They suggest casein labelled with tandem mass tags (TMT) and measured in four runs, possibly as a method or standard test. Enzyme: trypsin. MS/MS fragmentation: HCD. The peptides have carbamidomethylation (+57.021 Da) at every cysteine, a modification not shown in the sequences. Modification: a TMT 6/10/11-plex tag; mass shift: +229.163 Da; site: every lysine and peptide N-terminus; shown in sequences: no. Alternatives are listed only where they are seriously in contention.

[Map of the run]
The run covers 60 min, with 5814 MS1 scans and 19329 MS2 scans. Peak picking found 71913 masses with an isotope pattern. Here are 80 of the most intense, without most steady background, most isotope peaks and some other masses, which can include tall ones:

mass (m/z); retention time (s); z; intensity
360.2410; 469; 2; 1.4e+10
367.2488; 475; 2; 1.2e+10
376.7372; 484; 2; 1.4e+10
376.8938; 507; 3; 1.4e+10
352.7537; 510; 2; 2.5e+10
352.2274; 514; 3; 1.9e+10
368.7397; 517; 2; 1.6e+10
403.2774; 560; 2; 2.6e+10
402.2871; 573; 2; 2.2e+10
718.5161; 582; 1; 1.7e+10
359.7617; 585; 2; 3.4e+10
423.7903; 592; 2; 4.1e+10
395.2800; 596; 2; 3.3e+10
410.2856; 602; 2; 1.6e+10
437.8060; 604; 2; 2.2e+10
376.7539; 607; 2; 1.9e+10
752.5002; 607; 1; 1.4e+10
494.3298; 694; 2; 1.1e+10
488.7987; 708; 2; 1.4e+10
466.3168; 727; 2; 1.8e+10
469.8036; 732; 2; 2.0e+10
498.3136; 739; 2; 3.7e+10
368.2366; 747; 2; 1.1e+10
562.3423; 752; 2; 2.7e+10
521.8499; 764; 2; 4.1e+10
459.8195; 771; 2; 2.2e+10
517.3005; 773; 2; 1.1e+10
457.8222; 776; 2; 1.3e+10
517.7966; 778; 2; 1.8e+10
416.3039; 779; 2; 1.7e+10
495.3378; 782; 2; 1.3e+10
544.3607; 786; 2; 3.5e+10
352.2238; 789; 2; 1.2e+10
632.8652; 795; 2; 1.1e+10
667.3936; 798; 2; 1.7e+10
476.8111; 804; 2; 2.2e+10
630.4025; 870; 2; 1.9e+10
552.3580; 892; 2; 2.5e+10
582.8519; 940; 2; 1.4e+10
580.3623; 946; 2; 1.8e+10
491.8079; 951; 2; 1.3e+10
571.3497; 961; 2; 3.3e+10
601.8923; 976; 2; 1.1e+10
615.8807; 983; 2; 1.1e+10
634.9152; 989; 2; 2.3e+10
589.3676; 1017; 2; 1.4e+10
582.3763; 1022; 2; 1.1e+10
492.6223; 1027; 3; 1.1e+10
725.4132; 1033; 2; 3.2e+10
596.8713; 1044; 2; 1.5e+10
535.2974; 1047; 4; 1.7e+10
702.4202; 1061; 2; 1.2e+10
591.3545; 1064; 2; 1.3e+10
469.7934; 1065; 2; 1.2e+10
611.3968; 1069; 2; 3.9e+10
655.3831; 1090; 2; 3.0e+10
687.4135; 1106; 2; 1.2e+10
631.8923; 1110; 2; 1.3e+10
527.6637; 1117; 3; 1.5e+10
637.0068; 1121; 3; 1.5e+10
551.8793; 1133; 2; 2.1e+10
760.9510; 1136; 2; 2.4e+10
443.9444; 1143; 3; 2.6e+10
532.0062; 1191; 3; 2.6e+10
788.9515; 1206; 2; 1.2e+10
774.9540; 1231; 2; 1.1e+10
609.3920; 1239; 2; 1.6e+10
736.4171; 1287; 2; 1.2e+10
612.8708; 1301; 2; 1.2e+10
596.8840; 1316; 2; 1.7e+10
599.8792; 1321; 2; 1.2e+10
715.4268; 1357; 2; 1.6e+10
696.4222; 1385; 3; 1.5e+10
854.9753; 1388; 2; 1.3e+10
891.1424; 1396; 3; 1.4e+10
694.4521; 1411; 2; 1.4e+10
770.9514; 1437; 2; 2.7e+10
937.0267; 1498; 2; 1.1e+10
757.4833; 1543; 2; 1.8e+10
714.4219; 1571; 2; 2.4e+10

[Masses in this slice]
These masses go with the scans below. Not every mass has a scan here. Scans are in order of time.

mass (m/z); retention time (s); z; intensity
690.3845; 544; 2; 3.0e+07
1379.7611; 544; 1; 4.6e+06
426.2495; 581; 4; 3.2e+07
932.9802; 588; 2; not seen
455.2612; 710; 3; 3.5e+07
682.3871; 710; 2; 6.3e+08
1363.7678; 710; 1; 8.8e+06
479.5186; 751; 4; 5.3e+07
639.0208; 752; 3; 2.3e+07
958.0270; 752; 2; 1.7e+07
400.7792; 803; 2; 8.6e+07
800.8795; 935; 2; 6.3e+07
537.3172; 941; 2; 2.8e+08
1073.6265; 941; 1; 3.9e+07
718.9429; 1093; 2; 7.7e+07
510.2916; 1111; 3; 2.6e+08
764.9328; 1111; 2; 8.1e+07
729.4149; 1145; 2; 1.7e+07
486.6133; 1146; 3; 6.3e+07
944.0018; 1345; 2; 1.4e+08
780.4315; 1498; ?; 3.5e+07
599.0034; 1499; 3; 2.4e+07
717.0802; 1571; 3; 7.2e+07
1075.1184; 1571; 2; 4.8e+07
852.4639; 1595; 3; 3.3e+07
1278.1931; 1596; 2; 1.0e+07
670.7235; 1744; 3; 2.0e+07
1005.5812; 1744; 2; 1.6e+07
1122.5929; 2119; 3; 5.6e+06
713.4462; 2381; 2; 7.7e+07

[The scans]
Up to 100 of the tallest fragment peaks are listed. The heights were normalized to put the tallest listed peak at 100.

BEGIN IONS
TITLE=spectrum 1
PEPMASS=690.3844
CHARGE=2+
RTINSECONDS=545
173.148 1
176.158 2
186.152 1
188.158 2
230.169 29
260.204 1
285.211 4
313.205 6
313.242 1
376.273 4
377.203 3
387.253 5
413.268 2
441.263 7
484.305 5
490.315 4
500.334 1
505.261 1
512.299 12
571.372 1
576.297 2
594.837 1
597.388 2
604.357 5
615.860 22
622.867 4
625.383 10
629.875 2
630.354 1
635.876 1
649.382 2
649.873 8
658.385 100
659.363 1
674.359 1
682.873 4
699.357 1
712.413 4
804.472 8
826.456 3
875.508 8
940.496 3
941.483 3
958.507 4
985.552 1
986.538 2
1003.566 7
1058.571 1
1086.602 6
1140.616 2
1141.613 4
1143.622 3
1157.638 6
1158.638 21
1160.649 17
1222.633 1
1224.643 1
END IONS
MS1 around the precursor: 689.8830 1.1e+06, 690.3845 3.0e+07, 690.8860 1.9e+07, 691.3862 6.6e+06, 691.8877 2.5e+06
Proposed sequence: M[Oxidation]QAISNNK [0.85]
Ions assigned: [(376.27, "y1"), (490.32, "y2"), (604.36, "y3"), (804.47, "y5"), (875.51, "y6"), (1003.57, "y7"), (377.20, "b1"), (505.26, "b2"), (576.30, "b3"), (674.36, "y4-NH3"), (985.55, "y7-H2O"), (986.54, "y7-NH3"), (441.26, "b2-CH4SO"), (512.30, "b3-CH4SO"), (625.38, "b4-CH4SO"), (712.41, "b5-CH4SO"), (826.46, "b6-CH4SO"), (940.50, "b7-CH4SO"), (658.39, "parent-CH4SO²⁺"), (230.17, "intact tag")]

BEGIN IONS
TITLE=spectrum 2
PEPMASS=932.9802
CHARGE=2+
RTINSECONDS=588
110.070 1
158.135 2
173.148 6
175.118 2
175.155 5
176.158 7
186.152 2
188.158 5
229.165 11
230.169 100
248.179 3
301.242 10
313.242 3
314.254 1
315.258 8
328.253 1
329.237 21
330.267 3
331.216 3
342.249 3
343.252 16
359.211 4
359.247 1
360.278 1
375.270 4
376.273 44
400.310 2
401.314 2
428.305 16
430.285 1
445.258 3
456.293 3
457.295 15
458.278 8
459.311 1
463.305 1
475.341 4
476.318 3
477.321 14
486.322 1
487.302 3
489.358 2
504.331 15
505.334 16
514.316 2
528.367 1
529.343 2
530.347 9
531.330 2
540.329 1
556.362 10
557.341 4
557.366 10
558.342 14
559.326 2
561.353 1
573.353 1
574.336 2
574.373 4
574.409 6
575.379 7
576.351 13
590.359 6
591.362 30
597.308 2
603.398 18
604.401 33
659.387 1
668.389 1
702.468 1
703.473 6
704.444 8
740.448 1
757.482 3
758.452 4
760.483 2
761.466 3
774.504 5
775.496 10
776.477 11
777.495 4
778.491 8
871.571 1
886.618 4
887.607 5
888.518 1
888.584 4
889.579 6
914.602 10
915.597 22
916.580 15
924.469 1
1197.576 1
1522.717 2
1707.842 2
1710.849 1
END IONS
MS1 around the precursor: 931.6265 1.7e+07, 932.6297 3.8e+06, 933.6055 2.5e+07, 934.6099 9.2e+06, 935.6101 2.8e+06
Proposed sequence: LTSHMNNLQPSHTR [0.90]
Ions assigned: [(175.12, "y1"), (597.31, "y5"), (1197.58, "y10"), (1522.72, "y13"), (343.25, "b1"), (531.33, "b3"), (668.39, "b4"), (315.26, "a1"), (924.47, "parent-NH3²⁺"), (110.07, "immonium H"), (230.17, "intact tag")]

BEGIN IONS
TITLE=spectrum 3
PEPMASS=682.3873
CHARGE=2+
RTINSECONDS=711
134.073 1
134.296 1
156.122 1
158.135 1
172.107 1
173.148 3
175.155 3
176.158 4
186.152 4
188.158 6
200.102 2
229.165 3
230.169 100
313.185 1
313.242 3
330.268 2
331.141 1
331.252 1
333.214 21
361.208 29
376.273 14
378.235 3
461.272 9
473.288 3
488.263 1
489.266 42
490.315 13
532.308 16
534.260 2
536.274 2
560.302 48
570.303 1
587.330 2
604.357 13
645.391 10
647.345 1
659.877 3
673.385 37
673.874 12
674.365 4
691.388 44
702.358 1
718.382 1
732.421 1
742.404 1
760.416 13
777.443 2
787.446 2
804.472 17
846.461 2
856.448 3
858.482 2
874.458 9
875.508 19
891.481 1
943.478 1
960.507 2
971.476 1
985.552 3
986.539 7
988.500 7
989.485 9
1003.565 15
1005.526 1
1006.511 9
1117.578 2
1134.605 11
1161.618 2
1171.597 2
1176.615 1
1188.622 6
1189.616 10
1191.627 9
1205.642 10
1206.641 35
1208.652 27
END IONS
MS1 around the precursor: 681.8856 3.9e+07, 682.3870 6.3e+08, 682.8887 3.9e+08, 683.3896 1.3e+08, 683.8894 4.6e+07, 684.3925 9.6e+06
Compared with scan 1, this peptide measures about 15.99 Da lighter. Recurring here: that scan's y1, y2, y3, y5, y6 and y7. Shifted by that mass: scan 1's b1 to 361.21, b2 to 489.27, b3 to 560.30.
Proposed sequence: MQAISNNK [0.99]
Ions assigned: [(376.27, "y1"), (490.32, "y2"), (604.36, "y3"), (691.39, "y4"), (804.47, "y5"), (875.51, "y6"), (1003.57, "y7"), (361.21, "b1"), (489.27, "b2"), (560.30, "b3"), (673.39, "b4"), (760.42, "b5"), (874.46, "b6"), (988.50, "b7"), (473.29, "y2-NH3"), (587.33, "y3-NH3"), (674.37, "y4-NH3"), (787.45, "y5-NH3"), (858.48, "y6-NH3"), (985.55, "y7-H2O"), (986.54, "y7-NH3"), (742.40, "b5-H2O"), (856.45, "b6-H2O"), (971.48, "b7-NH3"), (333.21, "a1"), (461.27, "a2"), (532.31, "a3"), (645.39, "a4"), (732.42, "a5"), (846.46, "a6"), (960.51, "a7"), (673.87, "parent-NH3²⁺"), (172.11, "int(QA-CO)"), (200.10, "int(QA)"), (313.19, "int(QAI)"), (230.17, "intact tag")]

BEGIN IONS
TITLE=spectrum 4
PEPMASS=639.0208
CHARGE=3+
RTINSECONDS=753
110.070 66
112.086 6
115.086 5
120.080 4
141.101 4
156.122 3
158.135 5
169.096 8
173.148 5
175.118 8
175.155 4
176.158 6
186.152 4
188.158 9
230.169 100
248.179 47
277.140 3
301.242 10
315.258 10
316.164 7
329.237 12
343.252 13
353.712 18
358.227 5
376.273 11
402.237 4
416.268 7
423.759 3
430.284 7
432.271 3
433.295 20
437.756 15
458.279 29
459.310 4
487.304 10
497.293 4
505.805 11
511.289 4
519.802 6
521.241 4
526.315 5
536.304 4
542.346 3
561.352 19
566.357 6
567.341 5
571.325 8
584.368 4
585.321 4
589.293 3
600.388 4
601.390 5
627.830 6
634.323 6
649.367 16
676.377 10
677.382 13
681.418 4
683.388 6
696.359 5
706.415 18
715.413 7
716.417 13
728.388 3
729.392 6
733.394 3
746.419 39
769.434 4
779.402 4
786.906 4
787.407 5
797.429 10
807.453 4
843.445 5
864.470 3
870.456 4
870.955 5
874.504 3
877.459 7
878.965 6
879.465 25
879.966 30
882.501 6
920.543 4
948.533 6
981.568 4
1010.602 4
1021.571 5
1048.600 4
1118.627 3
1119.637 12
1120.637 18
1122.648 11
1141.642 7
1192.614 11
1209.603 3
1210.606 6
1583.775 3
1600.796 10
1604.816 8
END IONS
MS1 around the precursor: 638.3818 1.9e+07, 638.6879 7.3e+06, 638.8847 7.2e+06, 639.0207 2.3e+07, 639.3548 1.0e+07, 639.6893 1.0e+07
Proposed sequence: LSHRPAFMPSEGK [0.99]
Ions assigned: [(376.27, "y1"), (433.30, "y2"), (649.37, "y4"), (746.42, "y5"), (877.46, "y6"), (1192.61, "y9"), (786.91, "y12²⁺"), (343.25, "b1"), (430.28, "b2"), (567.34, "b3"), (519.80, "b7²⁺"), (585.32, "b8²⁺"), (416.27, "y2-NH3"), (729.39, "y5-NH3"), (706.42, "b4-NH3"), (353.71, "b4-NH3²⁺"), (402.24, "b5-NH3²⁺"), (874.50, "b6-NH3"), (437.76, "b6-NH3²⁺"), (1021.57, "b7-NH3"), (511.29, "b7-NH3²⁺"), (315.26, "a1"), (316.16, "int(PAF)"), (110.07, "immonium H"), (112.09, "immonium R-NH3"), (120.08, "immonium F"), (230.17, "intact tag"), (787.41, "y12²⁺ 13C")]

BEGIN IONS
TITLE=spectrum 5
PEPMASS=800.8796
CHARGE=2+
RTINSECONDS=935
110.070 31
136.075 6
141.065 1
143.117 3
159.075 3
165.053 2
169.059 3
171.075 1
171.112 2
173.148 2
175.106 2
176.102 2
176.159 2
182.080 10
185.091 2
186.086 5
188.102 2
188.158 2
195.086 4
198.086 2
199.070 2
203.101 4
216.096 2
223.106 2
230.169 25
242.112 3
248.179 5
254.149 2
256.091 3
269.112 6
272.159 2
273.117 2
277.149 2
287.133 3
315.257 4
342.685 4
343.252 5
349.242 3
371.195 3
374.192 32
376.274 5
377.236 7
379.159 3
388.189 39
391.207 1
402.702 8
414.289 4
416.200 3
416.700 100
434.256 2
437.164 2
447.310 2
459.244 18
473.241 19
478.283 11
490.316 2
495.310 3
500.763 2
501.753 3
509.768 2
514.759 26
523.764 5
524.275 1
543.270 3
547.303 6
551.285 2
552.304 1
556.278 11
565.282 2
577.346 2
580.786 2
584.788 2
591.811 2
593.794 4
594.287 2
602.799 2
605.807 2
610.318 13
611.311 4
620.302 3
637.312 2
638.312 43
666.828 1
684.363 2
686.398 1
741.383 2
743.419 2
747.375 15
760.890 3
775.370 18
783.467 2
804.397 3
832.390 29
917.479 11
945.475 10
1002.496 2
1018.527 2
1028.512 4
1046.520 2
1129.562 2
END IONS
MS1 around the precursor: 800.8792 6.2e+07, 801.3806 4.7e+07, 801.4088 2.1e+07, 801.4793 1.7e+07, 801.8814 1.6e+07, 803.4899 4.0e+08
Proposed sequence: FTCHGLTTGQSY [0.99]
Ions assigned: [(182.08, "y1"), (269.11, "y2"), (377.24, "b1"), (478.28, "b2"), (638.31, "b3"), (775.37, "b4"), (832.39, "b5"), (945.48, "b6"), (473.24, "b6²⁺"), (1046.52, "b7"), (523.76, "b7²⁺"), (602.80, "b9²⁺"), (666.83, "b10²⁺"), (379.16, "y3-H2O"), (437.16, "y4-NH3"), (620.30, "b3-H2O"), (1028.51, "b7-H2O"), (514.76, "b7-H2O²⁺"), (1129.56, "b8-H2O"), (565.28, "b8-H2O²⁺"), (593.79, "b9-H2O²⁺"), (349.24, "a1"), (610.32, "a3"), (747.38, "a4"), (804.40, "a5"), (917.48, "a6"), (1018.53, "a7"), (254.15, "int(GLT-H2O)"), (272.16, "int(GLT)"), (273.12, "int(GQS)"), (287.13, "int(TGQ)"), (110.07, "immonium H"), (136.08, "immonium Y"), (230.17, "intact tag")]

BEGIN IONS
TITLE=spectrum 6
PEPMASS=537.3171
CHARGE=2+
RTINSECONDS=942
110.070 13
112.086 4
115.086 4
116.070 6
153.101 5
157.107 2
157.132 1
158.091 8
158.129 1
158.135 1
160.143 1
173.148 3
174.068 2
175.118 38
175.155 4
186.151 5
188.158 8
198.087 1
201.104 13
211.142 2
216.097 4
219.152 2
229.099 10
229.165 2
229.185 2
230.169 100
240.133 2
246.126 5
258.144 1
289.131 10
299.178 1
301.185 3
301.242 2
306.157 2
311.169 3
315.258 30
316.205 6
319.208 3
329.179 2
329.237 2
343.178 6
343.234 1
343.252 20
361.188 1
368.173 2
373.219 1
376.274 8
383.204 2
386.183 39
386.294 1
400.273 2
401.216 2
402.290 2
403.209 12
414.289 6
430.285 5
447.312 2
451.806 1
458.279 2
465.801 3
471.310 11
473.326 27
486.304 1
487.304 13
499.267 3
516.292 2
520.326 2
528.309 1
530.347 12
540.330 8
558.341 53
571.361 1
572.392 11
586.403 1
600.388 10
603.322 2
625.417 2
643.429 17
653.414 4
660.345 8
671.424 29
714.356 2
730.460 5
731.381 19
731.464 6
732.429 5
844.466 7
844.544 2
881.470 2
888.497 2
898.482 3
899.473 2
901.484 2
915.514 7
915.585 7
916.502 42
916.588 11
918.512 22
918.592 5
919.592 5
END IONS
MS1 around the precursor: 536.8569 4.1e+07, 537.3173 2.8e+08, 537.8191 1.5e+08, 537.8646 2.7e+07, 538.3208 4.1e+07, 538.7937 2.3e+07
Proposed sequence: IAGSLPMR [0.99]
Ions assigned: [(175.12, "y1"), (306.16, "y2"), (403.21, "y3"), (516.29, "y4"), (603.32, "y5"), (660.35, "y6"), (731.38, "y7"), (343.25, "b1"), (414.29, "b2"), (471.31, "b3"), (558.34, "b4"), (671.42, "b5"), (157.11, "y1-H2O"), (158.09, "y1-NH3"), (289.13, "y2-NH3"), (386.18, "y3-NH3"), (499.27, "y4-NH3"), (714.36, "y7-NH3"), (540.33, "b4-H2O"), (653.41, "b5-H2O"), (315.26, "a1"), (386.29, "a2"), (530.35, "a4"), (643.43, "a5"), (528.31, "parent-H2O²⁺"), (198.09, "int(AGS-H2O)"), (216.10, "int(AGS)"), (240.13, "int(GSL-H2O)"), (258.14, "int(GSL)"), (329.18, "int(AGSL)"), (112.09, "immonium R-NH3"), (230.17, "intact tag")]

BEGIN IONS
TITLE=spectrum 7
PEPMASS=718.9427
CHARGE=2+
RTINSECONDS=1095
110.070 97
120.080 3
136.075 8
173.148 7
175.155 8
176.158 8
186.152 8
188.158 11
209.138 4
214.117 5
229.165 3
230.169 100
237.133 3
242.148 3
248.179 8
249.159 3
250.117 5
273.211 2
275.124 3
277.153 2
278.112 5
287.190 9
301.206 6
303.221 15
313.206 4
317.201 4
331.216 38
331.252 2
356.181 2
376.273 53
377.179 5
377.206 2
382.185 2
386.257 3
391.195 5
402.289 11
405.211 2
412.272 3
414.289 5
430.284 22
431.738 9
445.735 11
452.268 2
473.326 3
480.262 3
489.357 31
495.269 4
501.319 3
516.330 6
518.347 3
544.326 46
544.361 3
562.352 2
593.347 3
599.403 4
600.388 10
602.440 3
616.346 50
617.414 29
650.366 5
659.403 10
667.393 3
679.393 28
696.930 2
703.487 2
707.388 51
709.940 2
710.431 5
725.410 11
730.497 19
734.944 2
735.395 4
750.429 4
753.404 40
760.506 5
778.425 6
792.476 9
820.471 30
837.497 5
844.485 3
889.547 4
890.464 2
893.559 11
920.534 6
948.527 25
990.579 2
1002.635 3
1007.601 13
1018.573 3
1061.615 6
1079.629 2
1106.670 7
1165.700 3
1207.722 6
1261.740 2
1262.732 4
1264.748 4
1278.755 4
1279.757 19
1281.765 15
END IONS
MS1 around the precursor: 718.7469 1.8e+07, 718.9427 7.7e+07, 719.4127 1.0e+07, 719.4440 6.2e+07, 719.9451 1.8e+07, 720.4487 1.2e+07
Proposed sequence: TVNYIQLK [0.99]
Ions assigned: [(376.27, "y1"), (489.36, "y2"), (617.41, "y3"), (730.50, "y4"), (893.56, "y5"), (1007.60, "y6"), (1106.67, "y7"), (331.22, "b1"), (430.28, "b2"), (544.33, "b3"), (707.39, "b4"), (820.47, "b5"), (948.53, "b6"), (1061.62, "b7"), (599.40, "y3-H2O"), (600.39, "y3-NH3"), (990.58, "y6-NH3"), (412.27, "b2-H2O"), (303.22, "a1"), (402.29, "a2"), (516.33, "a3"), (679.39, "a4"), (792.48, "a5"), (920.53, "a6"), (709.94, "parent-H2O²⁺"), (710.43, "parent-NH3²⁺"), (214.12, "int(VN)"), (242.15, "int(IQ)"), (249.16, "int(YI-CO)"), (250.12, "int(NY-CO)"), (277.15, "int(YI)"), (278.11, "int(NY)"), (377.18, "int(VNY)"), (391.20, "int(NYI)"), (405.21, "int(YIQ)"), (136.08, "immonium Y"), (230.17, "intact tag")]

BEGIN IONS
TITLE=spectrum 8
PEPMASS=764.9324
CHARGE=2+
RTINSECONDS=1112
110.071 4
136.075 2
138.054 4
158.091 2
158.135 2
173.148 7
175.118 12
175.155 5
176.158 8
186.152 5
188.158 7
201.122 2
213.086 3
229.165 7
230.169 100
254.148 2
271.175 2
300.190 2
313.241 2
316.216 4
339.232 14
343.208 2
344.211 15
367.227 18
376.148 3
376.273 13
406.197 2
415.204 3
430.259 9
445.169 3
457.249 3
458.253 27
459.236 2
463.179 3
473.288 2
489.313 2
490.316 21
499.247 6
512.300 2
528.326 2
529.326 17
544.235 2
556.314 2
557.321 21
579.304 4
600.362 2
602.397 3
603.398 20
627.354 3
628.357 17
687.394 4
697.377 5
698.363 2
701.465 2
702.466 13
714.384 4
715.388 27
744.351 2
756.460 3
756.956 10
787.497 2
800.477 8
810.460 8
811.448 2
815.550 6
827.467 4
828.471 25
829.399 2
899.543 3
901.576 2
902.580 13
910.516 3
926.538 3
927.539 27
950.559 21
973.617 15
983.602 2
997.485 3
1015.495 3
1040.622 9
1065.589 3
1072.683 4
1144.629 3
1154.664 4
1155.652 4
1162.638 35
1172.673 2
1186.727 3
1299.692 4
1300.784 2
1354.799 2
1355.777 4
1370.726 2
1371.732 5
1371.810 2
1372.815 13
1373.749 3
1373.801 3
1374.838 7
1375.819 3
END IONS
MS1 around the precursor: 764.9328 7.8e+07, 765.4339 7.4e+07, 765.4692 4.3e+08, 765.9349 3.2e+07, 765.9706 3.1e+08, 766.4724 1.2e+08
Proposed sequence: HPDYSVSLLLR [0.99]
Ions assigned: [(175.12, "y1"), (787.50, "y7"), (950.56, "y8"), (1065.59, "y9"), (1162.64, "y10"), (367.23, "b1"), (579.30, "b3"), (829.40, "b5"), (415.20, "b5²⁺"), (1015.50, "b7"), (158.09, "y1-NH3"), (271.18, "y2-NH3"), (1144.63, "y10-H2O"), (406.20, "b5-H2O²⁺"), (997.49, "b7-H2O"), (499.25, "b7-H2O²⁺"), (339.23, "a1"), (110.07, "immonium H"), (136.08, "immonium Y"), (230.17, "intact tag")]
Likely also present: NNVASLVINK [z=2] - y1 376.27, b2 458.25, y2 490.32, b3 557.32, y3 603.40, b4 628.36, y4 702.47, b5 715.39, y5 815.55, b6 828.47, y6 902.58, b7 927.54, y7 973.62, b8 1040.62, y8 1072.68, b9 1154.66, y9 1186.73

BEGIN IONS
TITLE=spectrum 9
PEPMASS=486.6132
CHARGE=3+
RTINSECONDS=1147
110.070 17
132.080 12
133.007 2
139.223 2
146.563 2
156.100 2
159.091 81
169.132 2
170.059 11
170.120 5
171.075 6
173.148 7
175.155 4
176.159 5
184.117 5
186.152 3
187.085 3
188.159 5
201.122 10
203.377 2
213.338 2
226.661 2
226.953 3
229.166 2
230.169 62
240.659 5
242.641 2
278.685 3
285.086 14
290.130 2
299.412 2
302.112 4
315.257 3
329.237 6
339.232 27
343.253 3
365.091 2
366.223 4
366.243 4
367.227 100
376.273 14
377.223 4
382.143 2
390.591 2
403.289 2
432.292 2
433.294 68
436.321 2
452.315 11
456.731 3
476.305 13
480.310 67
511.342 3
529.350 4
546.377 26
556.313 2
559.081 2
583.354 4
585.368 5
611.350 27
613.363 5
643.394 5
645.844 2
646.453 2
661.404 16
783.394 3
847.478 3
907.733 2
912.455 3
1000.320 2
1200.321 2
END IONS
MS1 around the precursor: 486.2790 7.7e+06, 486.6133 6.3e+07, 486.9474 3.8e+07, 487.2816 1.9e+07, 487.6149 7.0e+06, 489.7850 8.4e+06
Proposed sequence: HLMWDLGK [0.99]
Ions assigned: [(376.27, "y1"), (433.29, "y2"), (546.38, "y3"), (661.40, "y4"), (847.48, "y5"), (367.23, "b1"), (184.12, "b1²⁺"), (480.31, "b2"), (240.66, "b2²⁺"), (611.35, "b3"), (912.46, "b5"), (456.73, "b5²⁺"), (529.35, "y3-NH3"), (643.39, "y4-H2O"), (339.23, "a1"), (452.32, "a2"), (583.35, "a3"), (302.11, "int(WD)"), (110.07, "immonium H"), (159.09, "immonium W"), (230.17, "intact tag")]

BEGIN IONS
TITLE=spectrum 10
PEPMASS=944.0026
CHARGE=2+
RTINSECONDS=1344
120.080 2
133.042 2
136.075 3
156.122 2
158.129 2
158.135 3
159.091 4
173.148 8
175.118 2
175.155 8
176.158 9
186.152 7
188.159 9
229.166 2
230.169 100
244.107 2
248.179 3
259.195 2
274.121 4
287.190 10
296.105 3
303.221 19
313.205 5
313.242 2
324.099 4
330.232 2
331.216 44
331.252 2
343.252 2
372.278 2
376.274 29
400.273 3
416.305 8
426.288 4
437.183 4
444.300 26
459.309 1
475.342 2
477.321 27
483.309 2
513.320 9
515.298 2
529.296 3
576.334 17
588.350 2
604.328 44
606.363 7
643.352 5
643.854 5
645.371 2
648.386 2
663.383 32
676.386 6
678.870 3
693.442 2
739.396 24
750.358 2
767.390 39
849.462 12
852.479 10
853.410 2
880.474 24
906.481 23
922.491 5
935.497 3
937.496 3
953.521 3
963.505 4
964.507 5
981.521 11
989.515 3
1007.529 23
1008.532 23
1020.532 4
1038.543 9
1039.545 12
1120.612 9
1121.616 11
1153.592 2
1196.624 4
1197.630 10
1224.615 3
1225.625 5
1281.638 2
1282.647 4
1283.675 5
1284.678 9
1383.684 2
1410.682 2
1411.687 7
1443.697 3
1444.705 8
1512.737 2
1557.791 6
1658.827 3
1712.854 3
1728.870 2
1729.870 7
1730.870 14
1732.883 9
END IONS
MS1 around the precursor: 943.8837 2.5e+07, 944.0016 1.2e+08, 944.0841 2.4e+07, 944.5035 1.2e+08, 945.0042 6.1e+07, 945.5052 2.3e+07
Proposed sequence: TLCYITGWGETK [0.99]
Ions assigned: [(376.27, "y1"), (477.32, "y2"), (606.36, "y3"), (663.38, "y4"), (849.46, "y5"), (906.48, "y6"), (1007.53, "y7"), (1120.61, "y8"), (1283.68, "y9"), (1443.70, "y10"), (331.22, "b1"), (444.30, "b2"), (604.33, "b3"), (767.39, "b4"), (880.47, "b5"), (981.52, "b6"), (1038.54, "b7"), (1224.62, "b8"), (1281.64, "b9"), (1410.68, "b10"), (459.31, "y2-H2O"), (588.35, "y3-H2O"), (645.37, "y4-H2O"), (989.52, "y7-H2O"), (426.29, "b2-H2O"), (963.51, "b6-H2O"), (1020.53, "b7-H2O"), (303.22, "a1"), (416.31, "a2"), (576.33, "a3"), (739.40, "a4"), (852.48, "a5"), (953.52, "a6"), (1196.62, "a8"), (935.50, "parent-NH3²⁺"), (244.11, "int(GW)"), (274.12, "int(LC)"), (296.11, "int(CY-CO)"), (324.10, "int(CY)"), (437.18, "int(LCY)"), (133.04, "immonium C(cam)"), (136.08, "immonium Y"), (159.09, "immonium W"), (230.17, "intact tag"), (964.51, "b6-H2O 13C"), (1008.53, "y7 13C"), (1039.55, "b7 13C"), (1121.62, "y8 13C")]

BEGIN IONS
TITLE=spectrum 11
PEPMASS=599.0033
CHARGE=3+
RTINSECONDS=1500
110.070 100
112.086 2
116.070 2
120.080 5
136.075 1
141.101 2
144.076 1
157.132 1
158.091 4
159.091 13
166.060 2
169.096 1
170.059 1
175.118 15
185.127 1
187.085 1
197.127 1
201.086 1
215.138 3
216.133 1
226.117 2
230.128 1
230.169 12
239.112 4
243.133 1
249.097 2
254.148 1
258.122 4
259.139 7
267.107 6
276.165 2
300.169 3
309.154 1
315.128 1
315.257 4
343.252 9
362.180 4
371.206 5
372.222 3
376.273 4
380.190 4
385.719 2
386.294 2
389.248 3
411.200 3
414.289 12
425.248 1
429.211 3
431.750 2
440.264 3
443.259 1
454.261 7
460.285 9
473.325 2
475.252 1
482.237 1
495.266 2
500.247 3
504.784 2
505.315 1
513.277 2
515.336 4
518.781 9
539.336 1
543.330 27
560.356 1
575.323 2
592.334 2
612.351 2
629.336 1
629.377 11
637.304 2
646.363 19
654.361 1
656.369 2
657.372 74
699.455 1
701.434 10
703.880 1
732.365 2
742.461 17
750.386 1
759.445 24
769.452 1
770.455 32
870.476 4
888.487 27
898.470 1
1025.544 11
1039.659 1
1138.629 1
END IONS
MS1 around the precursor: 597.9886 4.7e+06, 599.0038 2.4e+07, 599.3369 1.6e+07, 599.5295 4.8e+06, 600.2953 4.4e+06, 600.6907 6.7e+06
Proposed sequence: LAENIHELWALTR [0.99]
Ions assigned: [(175.12, "y1"), (276.17, "y2"), (389.25, "y3"), (460.29, "y4"), (646.36, "y5"), (759.45, "y6"), (888.49, "y7"), (1025.54, "y8"), (513.28, "y8²⁺"), (1138.63, "y9"), (343.25, "b1"), (414.29, "b2"), (543.33, "b3"), (657.37, "b4"), (770.46, "b5"), (454.26, "b6²⁺"), (518.78, "b7²⁺"), (575.32, "b8²⁺"), (703.88, "b10²⁺"), (158.09, "y1-NH3"), (259.14, "y2-NH3"), (372.22, "y3-NH3"), (443.26, "y4-NH3"), (629.34, "y5-NH3"), (870.48, "y7-H2O"), (315.26, "a1"), (386.29, "a2"), (515.34, "a3"), (629.38, "a4"), (742.46, "a5"), (157.13, "int(AL-CO)"), (185.13, "int(AL)"), (197.13, "int(LT-H2O)"), (201.09, "int(AE)"), (215.14, "int(LT)"), (230.13, "int(WA-CO)"), (239.11, "int(HE-CO)"), (243.13, "int(EL)"), (249.10, "int(HE-H2O)"), (258.12, "int(WA)"), (267.11, "int(HE)"), (300.17, "int(LW)"), (315.13, "int(AEN)"), (362.18, "int(IHE-H2O)"), (371.21, "int(LWA)"), (380.19, "int(IHE)"), (411.20, "int(ELW-H2O)"), (429.21, "int(ELW)"), (500.25, "int(ELWA)"), (110.07, "immonium H"), (112.09, "immonium R-NH3"), (159.09, "immonium W"), (230.17, "intact tag")]

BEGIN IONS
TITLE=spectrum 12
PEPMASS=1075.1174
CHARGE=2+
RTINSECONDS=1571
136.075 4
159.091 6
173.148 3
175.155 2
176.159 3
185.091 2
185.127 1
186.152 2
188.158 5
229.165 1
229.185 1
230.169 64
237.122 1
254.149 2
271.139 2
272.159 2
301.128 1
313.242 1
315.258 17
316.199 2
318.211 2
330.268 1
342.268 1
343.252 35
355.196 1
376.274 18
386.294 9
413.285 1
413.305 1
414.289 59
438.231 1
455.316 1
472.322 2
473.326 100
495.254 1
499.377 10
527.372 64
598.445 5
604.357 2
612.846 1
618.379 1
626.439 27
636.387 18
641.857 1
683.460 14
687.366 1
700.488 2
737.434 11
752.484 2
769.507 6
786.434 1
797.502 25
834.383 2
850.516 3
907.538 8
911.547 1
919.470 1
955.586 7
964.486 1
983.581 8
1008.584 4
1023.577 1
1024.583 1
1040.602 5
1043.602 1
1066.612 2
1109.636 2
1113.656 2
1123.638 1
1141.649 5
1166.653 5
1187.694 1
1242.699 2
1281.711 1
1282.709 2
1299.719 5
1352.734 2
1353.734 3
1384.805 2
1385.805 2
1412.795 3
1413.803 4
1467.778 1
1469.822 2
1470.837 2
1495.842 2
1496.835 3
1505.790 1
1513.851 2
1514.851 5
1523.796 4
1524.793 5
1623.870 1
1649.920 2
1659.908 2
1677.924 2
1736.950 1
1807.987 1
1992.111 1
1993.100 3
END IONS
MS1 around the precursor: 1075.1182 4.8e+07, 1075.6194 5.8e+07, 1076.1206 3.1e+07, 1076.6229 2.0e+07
Proposed sequence: LALVGNWGTTGLTYPK [0.99]
Ions assigned: [(376.27, "y1"), (473.33, "y2"), (636.39, "y3"), (737.43, "y4"), (850.52, "y5"), (907.54, "y6"), (1008.58, "y7"), (1109.64, "y8"), (1166.65, "y9"), (1352.73, "y10"), (1523.80, "y12"), (343.25, "b1"), (414.29, "b2"), (527.37, "b3"), (626.44, "b4"), (683.46, "b5"), (797.50, "b6"), (983.58, "b7"), (1040.60, "b8"), (1141.65, "b9"), (1242.70, "b10"), (1299.72, "b11"), (1412.80, "b12"), (1513.85, "b13"), (455.32, "y2-H2O"), (618.38, "y3-H2O"), (1505.79, "y12-H2O"), (1023.58, "b8-NH3"), (1123.64, "b9-H2O"), (1281.71, "b11-H2O"), (1495.84, "b13-H2O"), (315.26, "a1"), (386.29, "a2"), (499.38, "a3"), (598.45, "a4"), (769.51, "a6"), (955.59, "a7"), (1113.66, "a9"), (1384.81, "a12"), (1066.61, "parent-NH3²⁺"), (185.13, "int(AL)"), (254.15, "int(TGL-H2O)"), (271.14, "int(VGN)"), (272.16, "int(TGL)"), (301.13, "int(NW)"), (136.08, "immonium Y"), (159.09, "immonium W"), (230.17, "intact tag"), (1024.58, "b8-NH3 13C"), (1353.73, "y10 13C"), (1385.81, "a12 13C"), (1413.80, "b12 13C"), (1496.84, "b13-H2O 13C"), (1524.79, "y12 13C")]

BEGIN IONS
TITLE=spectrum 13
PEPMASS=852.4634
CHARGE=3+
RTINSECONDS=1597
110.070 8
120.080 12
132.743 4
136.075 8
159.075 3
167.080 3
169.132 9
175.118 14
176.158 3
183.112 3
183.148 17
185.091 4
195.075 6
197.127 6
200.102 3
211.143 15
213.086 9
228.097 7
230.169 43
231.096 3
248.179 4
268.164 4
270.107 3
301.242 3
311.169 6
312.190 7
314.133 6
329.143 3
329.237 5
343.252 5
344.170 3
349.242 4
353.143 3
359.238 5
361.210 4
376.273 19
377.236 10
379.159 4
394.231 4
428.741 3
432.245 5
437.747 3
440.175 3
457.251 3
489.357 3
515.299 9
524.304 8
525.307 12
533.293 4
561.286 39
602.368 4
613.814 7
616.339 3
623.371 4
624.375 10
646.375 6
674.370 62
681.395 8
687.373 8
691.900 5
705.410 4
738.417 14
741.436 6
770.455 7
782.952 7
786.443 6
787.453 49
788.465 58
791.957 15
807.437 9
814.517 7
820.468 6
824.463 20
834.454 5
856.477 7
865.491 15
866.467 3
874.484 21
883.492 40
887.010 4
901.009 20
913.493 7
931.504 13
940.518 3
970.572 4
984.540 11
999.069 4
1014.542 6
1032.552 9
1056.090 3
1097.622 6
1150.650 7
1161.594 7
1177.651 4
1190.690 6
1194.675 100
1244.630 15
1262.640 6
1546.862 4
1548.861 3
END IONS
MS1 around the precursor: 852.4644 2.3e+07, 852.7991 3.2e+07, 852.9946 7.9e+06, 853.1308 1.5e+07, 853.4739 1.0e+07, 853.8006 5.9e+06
Proposed sequence: MAEILSGTETVPLTPVAQEALR [0.99]
Ions assigned: [(175.12, "y1"), (359.24, "y3"), (616.34, "y5"), (687.37, "y6"), (786.44, "y7"), (883.49, "y8"), (984.54, "y9"), (1097.62, "y10"), (1194.68, "y11"), (361.21, "b1"), (432.25, "b2"), (561.29, "b3"), (674.37, "b4"), (787.45, "b5"), (874.48, "b6"), (931.50, "b7"), (1032.55, "b8"), (1161.59, "b9"), (1262.64, "b10"), (865.49, "y8-H2O"), (866.47, "y8-NH3"), (1177.65, "y11-NH3"), (856.48, "b6-H2O"), (913.49, "b7-H2O"), (1014.54, "b8-H2O"), (1244.63, "b10-H2O"), (533.29, "a3"), (646.38, "a4"), (159.08, "int(GT)"), (169.13, "int(VP-CO)"), (183.15, "int(PL-CO)"), (197.13, "int(VP)"), (200.10, "int(AQ)"), (211.14, "int(PL)"), (213.09, "int(TE-H2O)"), (231.10, "int(TE)"), (268.16, "int(PVA)"), (312.19, "int(PLT)"), (329.14, "int(AQE)"), (230.17, "intact tag")]

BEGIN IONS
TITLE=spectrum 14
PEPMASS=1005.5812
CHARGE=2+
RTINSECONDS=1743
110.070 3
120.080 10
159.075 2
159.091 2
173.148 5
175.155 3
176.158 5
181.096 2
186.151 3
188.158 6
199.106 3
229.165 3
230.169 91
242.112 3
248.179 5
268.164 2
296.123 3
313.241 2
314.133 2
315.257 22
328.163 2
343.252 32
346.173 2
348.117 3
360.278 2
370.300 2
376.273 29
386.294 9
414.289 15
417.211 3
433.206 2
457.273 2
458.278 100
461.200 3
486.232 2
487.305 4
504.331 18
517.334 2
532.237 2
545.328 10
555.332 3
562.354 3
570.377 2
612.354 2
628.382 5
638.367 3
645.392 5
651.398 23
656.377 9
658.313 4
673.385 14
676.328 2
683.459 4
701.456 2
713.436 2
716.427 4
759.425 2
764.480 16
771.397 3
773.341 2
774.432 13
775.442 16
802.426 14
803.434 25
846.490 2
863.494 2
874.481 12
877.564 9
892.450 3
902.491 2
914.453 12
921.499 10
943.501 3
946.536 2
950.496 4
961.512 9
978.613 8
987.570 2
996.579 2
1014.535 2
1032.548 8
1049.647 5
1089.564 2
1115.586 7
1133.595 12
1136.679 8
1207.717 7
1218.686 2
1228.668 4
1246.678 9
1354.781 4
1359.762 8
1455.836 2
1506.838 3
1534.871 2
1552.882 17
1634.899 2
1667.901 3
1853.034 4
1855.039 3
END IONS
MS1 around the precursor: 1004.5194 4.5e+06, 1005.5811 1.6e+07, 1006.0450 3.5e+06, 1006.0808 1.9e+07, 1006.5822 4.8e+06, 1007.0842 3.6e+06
Proposed sequence: LDPTFASATLLFQK [0.99]
Ions assigned: [(376.27, "y1"), (504.33, "y2"), (651.40, "y3"), (764.48, "y4"), (877.56, "y5"), (978.61, "y6"), (1049.65, "y7"), (1136.68, "y8"), (1207.72, "y9"), (1354.78, "y10"), (1455.84, "y11"), (1552.88, "y12"), (1667.90, "y13"), (343.25, "b1"), (458.28, "b2"), (555.33, "b3"), (656.38, "b4"), (874.48, "b6"), (961.51, "b7"), (1032.55, "b8"), (1133.60, "b9"), (1246.68, "b10"), (1359.76, "b11"), (1506.84, "b12"), (1634.90, "b13"), (487.31, "y2-NH3"), (1534.87, "y12-H2O"), (638.37, "b4-H2O"), (943.50, "b7-H2O"), (1014.54, "b8-H2O"), (1115.59, "b9-H2O"), (1228.67, "b10-H2O"), (315.26, "a1"), (628.38, "a4"), (846.49, "a6"), (1218.69, "a10"), (996.58, "parent-H2O²⁺"), (159.08, "int(AS)"), (181.10, "int(PT-H2O)"), (199.11, "int(PT)"), (296.12, "int(DPT-H2O)"), (314.13, "int(DPT)"), (328.16, "int(PTF-H2O)"), (346.17, "int(PTF)"), (417.21, "int(PTFA)"), (461.20, "int(DPTF)"), (120.08, "immonium F"), (230.17, "intact tag")]

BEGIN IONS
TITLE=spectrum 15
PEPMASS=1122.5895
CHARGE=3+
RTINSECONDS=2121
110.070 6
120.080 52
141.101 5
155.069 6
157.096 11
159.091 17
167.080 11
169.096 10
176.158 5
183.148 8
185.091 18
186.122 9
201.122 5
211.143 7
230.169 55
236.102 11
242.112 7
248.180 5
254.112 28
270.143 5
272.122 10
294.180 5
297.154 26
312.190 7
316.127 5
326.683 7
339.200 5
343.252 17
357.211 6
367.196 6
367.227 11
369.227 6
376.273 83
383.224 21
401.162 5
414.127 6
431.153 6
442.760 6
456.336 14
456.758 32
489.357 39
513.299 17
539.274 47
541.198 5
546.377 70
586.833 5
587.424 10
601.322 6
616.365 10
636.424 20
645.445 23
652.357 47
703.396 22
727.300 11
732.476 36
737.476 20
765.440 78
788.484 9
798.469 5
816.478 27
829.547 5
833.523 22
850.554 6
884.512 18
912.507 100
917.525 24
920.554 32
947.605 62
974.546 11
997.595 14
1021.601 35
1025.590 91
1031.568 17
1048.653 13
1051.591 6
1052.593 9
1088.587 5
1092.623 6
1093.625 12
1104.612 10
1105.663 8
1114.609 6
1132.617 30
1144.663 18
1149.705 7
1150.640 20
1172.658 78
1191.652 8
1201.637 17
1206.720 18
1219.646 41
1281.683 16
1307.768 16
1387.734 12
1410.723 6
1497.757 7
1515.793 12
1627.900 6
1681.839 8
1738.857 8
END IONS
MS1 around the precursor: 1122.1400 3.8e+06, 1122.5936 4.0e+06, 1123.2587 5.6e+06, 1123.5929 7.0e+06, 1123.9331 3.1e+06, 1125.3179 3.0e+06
Proposed sequence: HGDLLFLFPSSLAGPSSEMETSTSVGLK [0.99]
Ions assigned: [(376.27, "y1"), (489.36, "y2"), (546.38, "y3"), (645.45, "y4"), (732.48, "y5"), (833.52, "y6"), (920.55, "y7"), (1021.60, "y8"), (1150.64, "y9"), (1281.68, "y10"), (1410.72, "y11"), (1497.76, "y12"), (1681.84, "y14"), (1738.86, "y15"), (367.23, "b1"), (539.27, "b3"), (270.14, "b3²⁺"), (652.36, "b4"), (326.68, "b4²⁺"), (765.44, "b5"), (383.22, "b5²⁺"), (912.51, "b6"), (456.76, "b6²⁺"), (1025.59, "b7"), (513.30, "b7²⁺"), (1172.66, "b8"), (586.83, "b8²⁺"), (1627.90, "b13"), (884.51, "a6"), (997.60, "a7"), (1144.66, "a8"), (157.10, "int(VG)"), (167.08, "int(PS-H2O)"), (185.09, "int(PS)"), (201.12, "int(SL)"), (242.11, "int(GPS)"), (254.11, "int(PSS-H2O)"), (272.12, "int(PSS)"), (339.20, "int(LAGP)"), (357.21, "int(SVGL)"), (401.16, "int(PSSE)"), (110.07, "immonium H"), (120.08, "immonium F"), (230.17, "intact tag")]

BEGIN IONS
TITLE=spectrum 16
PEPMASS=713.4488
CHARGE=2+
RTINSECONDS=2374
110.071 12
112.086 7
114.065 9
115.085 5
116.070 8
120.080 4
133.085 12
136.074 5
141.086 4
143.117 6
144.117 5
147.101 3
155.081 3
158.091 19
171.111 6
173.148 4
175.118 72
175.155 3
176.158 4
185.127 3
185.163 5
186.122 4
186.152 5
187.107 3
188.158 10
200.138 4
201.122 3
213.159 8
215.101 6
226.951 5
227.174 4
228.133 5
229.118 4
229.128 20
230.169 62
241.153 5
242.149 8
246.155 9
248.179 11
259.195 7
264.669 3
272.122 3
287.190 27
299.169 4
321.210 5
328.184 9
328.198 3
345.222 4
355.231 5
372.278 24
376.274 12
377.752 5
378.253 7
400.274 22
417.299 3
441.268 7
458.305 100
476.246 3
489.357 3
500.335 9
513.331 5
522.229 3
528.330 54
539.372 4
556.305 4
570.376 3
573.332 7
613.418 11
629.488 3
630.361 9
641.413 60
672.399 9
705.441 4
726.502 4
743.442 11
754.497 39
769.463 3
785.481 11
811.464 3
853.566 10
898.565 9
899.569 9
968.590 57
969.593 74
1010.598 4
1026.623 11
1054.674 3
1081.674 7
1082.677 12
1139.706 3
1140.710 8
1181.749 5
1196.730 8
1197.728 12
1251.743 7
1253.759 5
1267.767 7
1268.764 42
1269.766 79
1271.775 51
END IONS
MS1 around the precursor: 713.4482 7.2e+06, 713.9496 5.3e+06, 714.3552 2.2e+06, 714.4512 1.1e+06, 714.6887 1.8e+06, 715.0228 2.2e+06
Proposed sequence: GLQLLVDLVAR [0.99]
Ions assigned: [(175.12, "y1"), (246.16, "y2"), (345.22, "y3"), (458.31, "y4"), (573.33, "y5"), (672.40, "y6"), (785.48, "y7"), (898.57, "y8"), (1026.62, "y9"), (1139.71, "y10"), (287.19, "b1"), (400.27, "b2"), (528.33, "b3"), (641.41, "b4"), (754.50, "b5"), (853.57, "b6"), (968.59, "b7"), (1081.67, "b8"), (158.09, "y1-NH3"), (229.13, "y2-NH3"), (328.20, "y3-NH3"), (556.31, "y5-NH3"), (259.20, "a1"), (372.28, "a2"), (500.34, "a3"), (613.42, "a4"), (726.50, "a5"), (143.12, "int(VA-CO)"), (171.11, "int(VA)"), (185.16, "int(LV-CO)"), (187.11, "int(VD-CO)"), (201.12, "int(DL-CO)"), (213.16, "int(LV)"), (215.10, "int(VD)"), (227.17, "int(LL)"), (229.12, "int(DL)"), (242.15, "int(LQ)"), (328.18, "int(LVD)"), (355.23, "int(LQL)"), (441.27, "int(LLVD)"), (112.09, "immonium R-NH3"), (230.17, "intact tag"), (899.57, "y8 13C")]

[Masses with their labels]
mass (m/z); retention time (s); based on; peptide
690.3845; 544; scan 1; M[Oxidation]QAISNNK
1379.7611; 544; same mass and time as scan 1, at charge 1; M[Oxidation]QAISNNK
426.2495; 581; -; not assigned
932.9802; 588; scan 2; LTSHMNNLQPSHTR
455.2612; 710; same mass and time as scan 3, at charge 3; MQAISNNK
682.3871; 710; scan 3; MQAISNNK
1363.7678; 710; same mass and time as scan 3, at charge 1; MQAISNNK
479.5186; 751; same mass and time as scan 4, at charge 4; LSHRPAFMPSEGK
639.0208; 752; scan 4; LSHRPAFMPSEGK
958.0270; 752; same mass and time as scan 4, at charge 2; LSHRPAFMPSEGK
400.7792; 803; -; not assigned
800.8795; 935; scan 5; FTCHGLTTGQSY
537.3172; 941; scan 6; IAGSLPMR
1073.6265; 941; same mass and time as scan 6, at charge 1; IAGSLPMR
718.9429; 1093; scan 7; TVNYIQLK
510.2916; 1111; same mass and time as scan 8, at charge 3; HPDYSVSLLLR
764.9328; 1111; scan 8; HPDYSVSLLLR
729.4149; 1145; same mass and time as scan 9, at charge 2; HLMWDLGK
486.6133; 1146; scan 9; HLMWDLGK
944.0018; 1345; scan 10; TLCYITGWGETK
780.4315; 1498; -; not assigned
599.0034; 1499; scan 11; LAENIHELWALTR
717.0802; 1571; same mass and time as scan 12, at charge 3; LALVGNWGTTGLTYPK
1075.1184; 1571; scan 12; LALVGNWGTTGLTYPK
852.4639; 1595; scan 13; MAEILSGTETVPLTPVAQEALR
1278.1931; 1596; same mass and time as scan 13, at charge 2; MAEILSGTETVPLTPVAQEALR
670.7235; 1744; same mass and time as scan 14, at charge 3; LDPTFASATLLFQK
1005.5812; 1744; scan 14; LDPTFASATLLFQK
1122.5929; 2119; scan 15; HGDLLFLFPSSLAGPSSEMETSTSVGLK
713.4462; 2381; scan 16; GLQLLVDLVAR